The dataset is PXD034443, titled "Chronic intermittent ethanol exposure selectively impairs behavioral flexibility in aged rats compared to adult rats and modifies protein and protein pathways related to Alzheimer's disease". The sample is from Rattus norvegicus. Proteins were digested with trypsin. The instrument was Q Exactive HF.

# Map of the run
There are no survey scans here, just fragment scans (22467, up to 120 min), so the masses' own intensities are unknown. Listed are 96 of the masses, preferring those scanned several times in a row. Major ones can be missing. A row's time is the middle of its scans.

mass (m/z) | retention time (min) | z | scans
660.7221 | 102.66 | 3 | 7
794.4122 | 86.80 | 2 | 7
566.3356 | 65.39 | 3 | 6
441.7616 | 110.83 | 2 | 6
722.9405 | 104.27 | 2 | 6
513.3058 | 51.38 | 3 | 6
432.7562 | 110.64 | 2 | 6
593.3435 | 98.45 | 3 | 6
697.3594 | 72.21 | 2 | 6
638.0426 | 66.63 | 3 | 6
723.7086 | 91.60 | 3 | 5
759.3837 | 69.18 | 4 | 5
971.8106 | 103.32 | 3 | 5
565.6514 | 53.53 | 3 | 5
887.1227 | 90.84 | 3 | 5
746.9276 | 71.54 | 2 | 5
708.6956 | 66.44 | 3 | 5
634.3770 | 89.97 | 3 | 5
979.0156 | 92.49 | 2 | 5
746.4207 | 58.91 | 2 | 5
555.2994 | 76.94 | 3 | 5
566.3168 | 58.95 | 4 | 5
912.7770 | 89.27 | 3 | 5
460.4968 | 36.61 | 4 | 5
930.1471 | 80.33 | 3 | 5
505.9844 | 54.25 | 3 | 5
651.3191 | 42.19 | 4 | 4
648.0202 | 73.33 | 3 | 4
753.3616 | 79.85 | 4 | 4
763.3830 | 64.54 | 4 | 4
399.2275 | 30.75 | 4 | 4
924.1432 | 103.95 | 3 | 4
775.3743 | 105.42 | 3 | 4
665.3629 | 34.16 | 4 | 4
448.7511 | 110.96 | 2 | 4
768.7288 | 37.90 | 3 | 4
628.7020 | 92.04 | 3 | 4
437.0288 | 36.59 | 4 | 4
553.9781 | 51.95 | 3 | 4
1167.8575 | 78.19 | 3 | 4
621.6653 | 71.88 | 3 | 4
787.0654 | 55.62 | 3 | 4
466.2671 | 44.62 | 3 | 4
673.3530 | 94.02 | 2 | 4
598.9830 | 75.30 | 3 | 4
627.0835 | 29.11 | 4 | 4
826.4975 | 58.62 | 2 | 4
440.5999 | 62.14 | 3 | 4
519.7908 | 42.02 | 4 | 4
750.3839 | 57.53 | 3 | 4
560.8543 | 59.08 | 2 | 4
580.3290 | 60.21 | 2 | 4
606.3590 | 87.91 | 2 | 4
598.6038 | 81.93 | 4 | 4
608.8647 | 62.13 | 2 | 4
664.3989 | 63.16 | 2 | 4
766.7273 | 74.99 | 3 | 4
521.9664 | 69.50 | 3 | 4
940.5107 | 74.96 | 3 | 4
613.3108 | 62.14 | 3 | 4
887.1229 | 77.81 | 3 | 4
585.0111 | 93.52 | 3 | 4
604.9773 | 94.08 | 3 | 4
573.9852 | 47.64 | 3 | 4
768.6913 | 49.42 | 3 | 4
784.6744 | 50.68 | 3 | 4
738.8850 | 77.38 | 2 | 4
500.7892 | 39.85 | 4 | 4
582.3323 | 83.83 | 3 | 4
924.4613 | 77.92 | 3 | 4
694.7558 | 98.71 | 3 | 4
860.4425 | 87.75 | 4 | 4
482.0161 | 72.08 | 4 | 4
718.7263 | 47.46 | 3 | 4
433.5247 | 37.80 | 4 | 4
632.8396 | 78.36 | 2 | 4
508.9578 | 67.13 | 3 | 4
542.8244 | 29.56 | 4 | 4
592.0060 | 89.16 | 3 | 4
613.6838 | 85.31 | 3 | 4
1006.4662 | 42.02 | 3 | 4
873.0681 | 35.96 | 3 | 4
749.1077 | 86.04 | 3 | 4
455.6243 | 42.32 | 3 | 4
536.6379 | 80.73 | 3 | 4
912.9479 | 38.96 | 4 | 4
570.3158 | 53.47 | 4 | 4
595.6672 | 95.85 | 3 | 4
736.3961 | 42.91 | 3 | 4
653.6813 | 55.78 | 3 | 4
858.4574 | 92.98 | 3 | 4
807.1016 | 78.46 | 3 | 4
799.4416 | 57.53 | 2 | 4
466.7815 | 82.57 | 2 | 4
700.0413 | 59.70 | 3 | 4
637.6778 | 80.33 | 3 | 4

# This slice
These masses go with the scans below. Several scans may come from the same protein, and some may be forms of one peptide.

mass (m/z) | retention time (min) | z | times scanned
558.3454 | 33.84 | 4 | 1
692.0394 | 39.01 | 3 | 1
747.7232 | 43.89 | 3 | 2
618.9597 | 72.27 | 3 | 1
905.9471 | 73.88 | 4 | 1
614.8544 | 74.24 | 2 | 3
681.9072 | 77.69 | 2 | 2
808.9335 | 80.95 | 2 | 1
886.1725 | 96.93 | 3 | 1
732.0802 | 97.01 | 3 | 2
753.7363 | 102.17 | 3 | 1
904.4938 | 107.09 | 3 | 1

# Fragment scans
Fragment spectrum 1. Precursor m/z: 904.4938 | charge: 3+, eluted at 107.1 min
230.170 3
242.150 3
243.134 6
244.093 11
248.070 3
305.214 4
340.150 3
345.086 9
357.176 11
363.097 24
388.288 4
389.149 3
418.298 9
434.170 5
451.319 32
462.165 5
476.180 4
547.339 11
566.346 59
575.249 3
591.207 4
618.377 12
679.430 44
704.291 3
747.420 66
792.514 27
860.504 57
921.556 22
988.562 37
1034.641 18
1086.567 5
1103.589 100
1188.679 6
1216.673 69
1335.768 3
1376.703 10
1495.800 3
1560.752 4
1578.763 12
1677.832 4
Fragment annotation:
y1 +K[TMTpro]	451.319
y2 +D	566.346
y3 +L	679.430
y4 +L	792.514
y5 +E	921.556
y6 +L	1034.641
y9 +SDV	1335.768
y10 +C[Carbamidomethyl]	1495.800
b1 +[TMTpro]-I	418.298
b2 +E	547.339
b3 +A	618.377
b4 +E	747.420
b5 +L	860.504
b6 +Q	988.562
b7 +D	1103.589
b8 +I	1216.673
b9 +C[Carbamidomethyl]	1376.703
b11 +SD	1578.763
b12 +V	1677.832
b7-17	1086.567
b11-18	1560.752
a8	1188.679
int LQ	242.150
int EL	243.134
int QD	244.093
int C[Carbamidomethyl]S	248.070
int C[Carbamidomethyl]SD-18	345.086
int LQD	357.176
int C[Carbamidomethyl]SD	363.097
int DIC[Carbamidomethyl]	389.149
int C[Carbamidomethyl]SDV	462.165
int DIC[Carbamidomethyl]S	476.180
tag ion	305.214
Best hit: [TMTpro]-IEAELQDIC[Carbamidomethyl]SDVLELLDK[TMTpro]
Reliability: 0.99
Protein: 14-3-3 protein beta/alpha (Ywhab, P35213)

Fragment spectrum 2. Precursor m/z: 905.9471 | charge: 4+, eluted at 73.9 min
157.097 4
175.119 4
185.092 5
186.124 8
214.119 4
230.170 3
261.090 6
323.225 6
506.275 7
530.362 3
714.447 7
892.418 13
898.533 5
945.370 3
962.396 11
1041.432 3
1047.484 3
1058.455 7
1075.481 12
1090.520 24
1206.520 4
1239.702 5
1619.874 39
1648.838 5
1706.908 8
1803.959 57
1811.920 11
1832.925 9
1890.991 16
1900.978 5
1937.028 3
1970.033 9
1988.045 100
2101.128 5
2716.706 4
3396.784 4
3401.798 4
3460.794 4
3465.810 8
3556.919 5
Fragment annotation:
y1 +R	175.119
y4 +MTV	506.275
y8	892.418
y10 +PT	1090.520
y12 +PK[TMTpro]	1619.874
y13 +S	1706.908
y14 +P	1803.959
y15 +S	1890.991
y16 +P	1988.045
y17 +L	2101.128
b2 +NV	214.119
b9	962.396
b10 +I	1075.481
b11 +M	1206.520
y16-18	1970.033
b9-17	945.370
b10-17	1058.455
a2	186.124
a10	1047.484
int VG	157.097
int PS	185.092
int ME	261.090
int PK[TMTpro]	530.362
int PSPK[TMTpro]	714.447
int PSPSPK[TMTpro]	898.533
Best hit: NVGNNSFNDIMEANLPSPSPK[TMTpro]PTPSSDMTVR
Reliability: 0.90
Protein: Arf-GAP with SH3 domain, ANK repeat and PH domain-containing protein 1 (Asap1, Q1AAU6)

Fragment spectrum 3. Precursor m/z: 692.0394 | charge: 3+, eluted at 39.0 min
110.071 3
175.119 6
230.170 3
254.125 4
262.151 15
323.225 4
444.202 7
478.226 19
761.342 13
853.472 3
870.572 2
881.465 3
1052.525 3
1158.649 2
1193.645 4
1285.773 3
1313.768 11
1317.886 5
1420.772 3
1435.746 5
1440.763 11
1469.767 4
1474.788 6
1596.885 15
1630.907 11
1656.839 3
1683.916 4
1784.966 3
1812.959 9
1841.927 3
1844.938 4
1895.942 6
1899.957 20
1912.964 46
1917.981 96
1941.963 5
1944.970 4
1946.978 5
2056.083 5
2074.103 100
Fragment annotation:
y1 +R	175.119
y2 +S	262.151
y4 +SE	478.226
y7 +PAD	761.342
y8 +K[TMTpro]	1193.645
y10 +QV	1420.772
y12 +PI	1630.907
b3 +[Acetyl]-MNR	444.202
b7	881.465
b8 +K[TMTpro]	1313.768
b11 +PAD	1596.885
b12 +S	1683.916
b13 +E	1812.959
a7	853.472
a8	1285.773
a13	1784.966
precursor	2074.103
int PIQVK[TMTpro]	870.572
Best hit: [Acetyl]-MNRPIQVK[TMTpro]PADSESR
Reliability: 0.99
Protein: CUGBP Elav-like family member 3 (Celf3, A0A8I6AGJ7)

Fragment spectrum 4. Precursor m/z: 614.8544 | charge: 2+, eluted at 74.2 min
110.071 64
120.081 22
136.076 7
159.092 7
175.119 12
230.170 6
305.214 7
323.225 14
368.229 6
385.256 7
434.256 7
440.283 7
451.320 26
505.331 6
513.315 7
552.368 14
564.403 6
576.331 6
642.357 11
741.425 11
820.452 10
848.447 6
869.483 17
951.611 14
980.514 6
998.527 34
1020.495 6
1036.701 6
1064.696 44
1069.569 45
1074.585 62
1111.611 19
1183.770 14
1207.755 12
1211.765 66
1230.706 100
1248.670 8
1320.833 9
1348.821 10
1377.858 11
Fragment annotation: -
Best hit: unassigned

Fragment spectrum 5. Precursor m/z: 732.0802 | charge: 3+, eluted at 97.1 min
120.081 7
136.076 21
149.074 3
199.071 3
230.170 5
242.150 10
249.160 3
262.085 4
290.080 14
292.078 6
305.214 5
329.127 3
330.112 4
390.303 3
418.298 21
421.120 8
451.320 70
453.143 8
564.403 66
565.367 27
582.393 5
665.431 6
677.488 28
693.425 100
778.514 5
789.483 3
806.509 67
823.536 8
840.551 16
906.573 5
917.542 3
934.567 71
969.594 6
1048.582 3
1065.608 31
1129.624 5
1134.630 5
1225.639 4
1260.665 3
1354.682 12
Fragment annotation:
y1 +K[TMTpro]	451.320
y2 +I	564.403
y3 +L	677.488
y4 +Y	840.551
y5 +E	969.594
y6 +C[Carbamidomethyl]	1129.624
y7 +M	1260.665
b1 +[TMTpro]-L	418.298
b2 +F	565.367
b3 +Q	693.425
b4 +L	806.509
b5 +Q	934.567
b6 +M	1065.608
b7 +C[Carbamidomethyl]	1225.639
b8 +E	1354.682
b4-17	789.483
b5-17	917.542
b6-17	1048.582
a1	390.303
a3	665.431
a4	778.514
a5	906.573
int QL	242.150
int C[Carbamidomethyl]E-28	262.085
int C[Carbamidomethyl]E	290.080
int MC[Carbamidomethyl]	292.078
int MC[Carbamidomethyl]E	421.120
int C[Carbamidomethyl]EY	453.143
immonium F	120.081
immonium Y	136.076
tag ion	305.214
Best hit: [TMTpro]-LFQLQMC[Carbamidomethyl]EYLIK[TMTpro]
Reliability: 0.99
Protein: Arf-GAP with SH3 domain, ANK repeat and PH domain-containing protein 1 (Asap1, Q1AAU6)

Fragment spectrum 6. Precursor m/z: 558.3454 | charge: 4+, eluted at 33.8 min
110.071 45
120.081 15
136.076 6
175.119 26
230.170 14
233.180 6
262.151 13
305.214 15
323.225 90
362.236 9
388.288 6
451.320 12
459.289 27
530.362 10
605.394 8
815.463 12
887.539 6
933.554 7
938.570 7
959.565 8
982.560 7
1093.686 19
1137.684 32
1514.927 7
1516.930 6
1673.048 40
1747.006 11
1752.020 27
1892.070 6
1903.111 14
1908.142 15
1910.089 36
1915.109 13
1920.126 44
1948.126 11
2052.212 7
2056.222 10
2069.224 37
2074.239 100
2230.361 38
Fragment annotation: -
Best hit: unknown

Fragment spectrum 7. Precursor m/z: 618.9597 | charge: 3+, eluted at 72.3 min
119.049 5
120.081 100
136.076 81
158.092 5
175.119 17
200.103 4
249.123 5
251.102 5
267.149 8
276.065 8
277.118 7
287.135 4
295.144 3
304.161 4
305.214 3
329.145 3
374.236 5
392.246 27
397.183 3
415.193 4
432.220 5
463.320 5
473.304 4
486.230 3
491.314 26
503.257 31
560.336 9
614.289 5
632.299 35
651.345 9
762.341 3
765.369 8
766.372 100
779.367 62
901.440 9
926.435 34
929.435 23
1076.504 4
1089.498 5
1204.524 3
Fragment annotation:
y1 +R	175.119
y2 +E	304.161
y3 +Q	432.220
y4 +A	503.257
y5 +E	632.299
y6 +F	779.367
y7 +F	926.435
y8 +Y	1089.498
y9 +D	1204.524
b1 +[TMTpro]-S	392.246
b2 +V	491.314
b3 +C[Carbamidomethyl]	651.345
b4 +D	766.372
b5 +Y	929.435
b6 +F	1076.504
y1-17	158.092
y2-17	287.135
y3-17	415.193
y4-17	486.230
y5-18	614.289
y6-17	762.341
b2-18	473.304
a2	463.320
a5	901.440
int AQ	200.103
int FE-28	249.123
int FF-28	267.149
int C[Carbamidomethyl]D	276.065
int FE	277.118
int FF	295.144
int EAQ	329.145
immonium F	120.081
immonium Y	136.076
tag ion	305.214
Best hit: [TMTpro]-SVC[Carbamidomethyl]DYFFEAQER
Reliability: 0.99
Protein: AP-3 complex subunit mu-2 (Ap3m2, P53678)

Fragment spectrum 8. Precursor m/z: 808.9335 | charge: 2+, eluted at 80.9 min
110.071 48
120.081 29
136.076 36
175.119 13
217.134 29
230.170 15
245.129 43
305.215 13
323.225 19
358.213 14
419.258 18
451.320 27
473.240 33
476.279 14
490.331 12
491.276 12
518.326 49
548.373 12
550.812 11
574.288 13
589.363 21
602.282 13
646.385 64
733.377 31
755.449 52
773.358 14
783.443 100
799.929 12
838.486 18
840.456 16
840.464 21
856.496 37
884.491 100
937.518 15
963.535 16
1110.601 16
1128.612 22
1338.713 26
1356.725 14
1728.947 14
Fragment annotation:
y6	733.377
b2 +[TMTpro]-GN	476.279
b3 +L	589.363
b4 +G	646.385
b5 +H	783.443
b6 +T	884.491
b7^2+ +P	491.276
b8 +F	1128.612
b10 +LD	1356.725
b7-18	963.535
b8-18	1110.601
b10-18	1338.713
a5	755.449
a6	856.496
precursor-18^2+	799.929
int PF-28	217.134
int PF	245.129
int PFL	358.213
int PFLD	473.240
int PFLDE	602.282
immonium H	110.071
immonium F	120.081
tag ion	305.215
Best hit: [TMTpro]-GNLGHTPFLDEL
Reliability: 0.98
Protein: Cytochrome b-c1 complex subunit 2, mitochondrial (Uqcrc2, P32551)

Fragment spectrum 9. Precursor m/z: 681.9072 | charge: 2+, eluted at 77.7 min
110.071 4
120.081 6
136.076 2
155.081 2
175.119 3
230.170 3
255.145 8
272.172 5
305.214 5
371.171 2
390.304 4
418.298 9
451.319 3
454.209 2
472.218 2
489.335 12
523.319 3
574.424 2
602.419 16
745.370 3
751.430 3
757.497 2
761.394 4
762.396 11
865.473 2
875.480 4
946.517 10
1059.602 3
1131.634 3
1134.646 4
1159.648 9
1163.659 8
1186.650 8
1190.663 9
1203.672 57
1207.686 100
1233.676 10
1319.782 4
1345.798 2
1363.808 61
Fragment annotation:
y1 +R	175.119
y2 +P	272.172
y7	761.394
b1 +[TMTpro]-L	418.298
b2 +A	489.335
b3 +L	602.419
y2-17	255.145
a1	390.304
a3	574.424
immonium F	120.081
tag ion	305.214
Best hit: [TMTpro]-LALPGFSTPR
Reliability: 0.99
Protein: Arf-GAP with SH3 domain, ANK repeat and PH domain-containing protein 1 (Asap1, Q1AAU6)

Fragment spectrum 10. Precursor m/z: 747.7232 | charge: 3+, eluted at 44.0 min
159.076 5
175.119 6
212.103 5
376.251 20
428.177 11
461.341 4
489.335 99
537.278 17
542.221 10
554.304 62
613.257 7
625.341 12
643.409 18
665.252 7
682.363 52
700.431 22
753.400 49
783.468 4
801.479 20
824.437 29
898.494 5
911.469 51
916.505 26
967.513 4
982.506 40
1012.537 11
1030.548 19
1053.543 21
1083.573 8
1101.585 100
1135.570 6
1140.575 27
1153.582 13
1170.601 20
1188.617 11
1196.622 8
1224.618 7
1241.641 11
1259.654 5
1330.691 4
Fragment annotation:
y1 +R	175.119
y5	554.304
y6 +A	625.341
y7 +G	682.363
y8 +A	753.400
y9 +A	824.437
y10 +S	911.469
y11 +A	982.506
y12 +A	1053.543
y13 +S	1140.575
b1 +[TMTpro]-A	376.251
b2 +L	489.335
b4 +PG	643.409
b5 +G	700.431
b6 +T	801.479
b7 +D	916.505
b8 +N	1030.548
b9 +A	1101.585
b10 +S	1188.617
b11 +A	1259.654
b12 +A	1330.691
y5-17	537.278
b6-18	783.468
b7-18	898.494
b8-18	1012.537
b9-18	1083.573
b10-18	1170.601
b11-18	1241.641
a2	461.341
int GT	159.076
int PGG	212.103
int PGGTD	428.177
int PGGTDN	542.221
Best hit: [TMTpro]-ALPGGTDNASAASAAGAPGPQR
Reliability: 0.99
Protein: Neuronal pentraxin receptor (Nptxr, O35764)

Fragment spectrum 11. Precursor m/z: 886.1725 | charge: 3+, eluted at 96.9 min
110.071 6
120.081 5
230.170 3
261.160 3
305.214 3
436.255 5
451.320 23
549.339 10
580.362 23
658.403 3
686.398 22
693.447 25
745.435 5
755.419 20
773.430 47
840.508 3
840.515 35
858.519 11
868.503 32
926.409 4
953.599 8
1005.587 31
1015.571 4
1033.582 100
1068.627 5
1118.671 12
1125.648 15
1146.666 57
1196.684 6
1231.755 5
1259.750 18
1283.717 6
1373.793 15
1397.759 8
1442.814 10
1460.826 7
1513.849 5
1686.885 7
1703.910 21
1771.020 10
Fragment annotation:
y1 +K[TMTpro]	451.320
y2 +E	580.362
y3 +L	693.447
y4 +F	840.515
y5 +I	953.599
y6 +D	1068.627
y7 +G	1125.648
y8 +A	1196.684
y9 +S	1283.717
y10 +N	1397.759
b1 +[TMTpro]-M	436.255
b2 +I	549.339
b3 +H	686.398
b4 +S	773.430
b6 +LF	1033.582
b7 +L	1146.666
b8 +I	1259.750
b9 +N	1373.793
b10 +S	1460.826
b13 +AGD	1703.910
b4-18	755.419
b5-18	868.503
b6-18	1015.571
b10-18	1442.814
b11-18	1513.849
b13-17	1686.885
a3	658.403
a4	745.435
a6	1005.587
a7	1118.671
a8	1231.755
int LF	261.160
immonium H	110.071
immonium F	120.081
tag ion	305.214
Best hit: [TMTpro]-MIHSLFLINSAGDIFLEK[TMTpro]
Reliability: 0.99
Protein: AP-3 complex subunit mu-2 (Ap3m2, P53678)

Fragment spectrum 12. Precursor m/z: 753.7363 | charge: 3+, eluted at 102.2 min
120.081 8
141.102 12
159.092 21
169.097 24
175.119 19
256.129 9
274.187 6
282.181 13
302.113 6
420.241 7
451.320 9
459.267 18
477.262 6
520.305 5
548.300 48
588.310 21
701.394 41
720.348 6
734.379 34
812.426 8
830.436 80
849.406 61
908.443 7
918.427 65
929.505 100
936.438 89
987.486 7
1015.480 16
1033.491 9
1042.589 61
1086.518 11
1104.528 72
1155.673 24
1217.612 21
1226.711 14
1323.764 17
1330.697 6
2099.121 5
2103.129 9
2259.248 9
Fragment annotation:
y1 +R	175.119
y2 +V	274.187
y4 +NA	459.267
y5 +E	588.310
y6 +L	701.394
y7 +E	830.436
y8 +V	929.505
y9 +L	1042.589
y10 +L	1155.673
y11 +A	1226.711
y12 +P	1323.764
b1 +[TMTpro]-D	420.241
b2 +G	477.262
b3 +A	548.300
b4 +W	734.379
b5 +D	849.406
b6 +S	936.438
b7 +P	1033.491
b8 +A	1104.528
b9 +L	1217.612
b10 +L	1330.697
y7-18	812.426
b6-18	918.427
b7-18	1015.480
b8-18	1086.518
a3	520.305
a6	908.443
int PA-28	141.102
int PA	169.097
int SPA	256.129
int PAL	282.181
int WD	302.113
immonium W	159.092
Best hit: [TMTpro]-DGAWDSPALLVELENAVR
Reliability: 0.99
Protein: Neuronal pentraxin receptor (Nptxr, O35764)

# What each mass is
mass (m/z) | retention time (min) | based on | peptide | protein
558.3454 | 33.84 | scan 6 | unassigned | -
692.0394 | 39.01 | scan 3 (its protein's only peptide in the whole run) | [Acetyl]-MNRPIQVK[TMTpro]PADSESR | Celf3 (rests on one peptide)
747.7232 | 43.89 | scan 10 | [TMTpro]-ALPGGTDNASAASAAGAPGPQR | Nptxr
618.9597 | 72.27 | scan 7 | [TMTpro]-SVC[Carbamidomethyl]DYFFEAQER | Ap3m2
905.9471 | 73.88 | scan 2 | NVGNNSFNDIMEANLPSPSPK[TMTpro]PTPSSDMTVR | Asap1
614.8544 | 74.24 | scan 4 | unassigned | -
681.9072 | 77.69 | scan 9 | [TMTpro]-LALPGFSTPR | Asap1
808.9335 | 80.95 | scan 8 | [TMTpro]-GNLGHTPFLDEL | Uqcrc2
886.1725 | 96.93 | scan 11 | [TMTpro]-MIHSLFLINSAGDIFLEK[TMTpro] | Ap3m2
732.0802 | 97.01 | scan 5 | [TMTpro]-LFQLQMC[Carbamidomethyl]EYLIK[TMTpro] | Asap1
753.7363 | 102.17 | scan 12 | [TMTpro]-DGAWDSPALLVELENAVR | Nptxr
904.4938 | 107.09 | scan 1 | [TMTpro]-IEAELQDIC[Carbamidomethyl]SDVLELLDK[TMTpro] | Ywhab

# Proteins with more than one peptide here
- Scans 2, 5 and 9: 3 peptides of Arf-GAP with SH3 domain, ANK repeat and PH domain-containing protein 1 (Asap1, Q1AAU6). These scans cover residues 213-224, 521-551 and 763-772 of its 1144 residues.
- Scans 7 and 11: 2 peptides of AP-3 complex subunit mu-2 (Ap3m2, P53678). These scans cover residues 1-18 and 27-38 of its 418 residues.
- Scans 10 and 12: 2 peptides of Neuronal pentraxin receptor (Nptxr, O35764). These scans cover residues 35-56 and 176-193 of its 494 residues.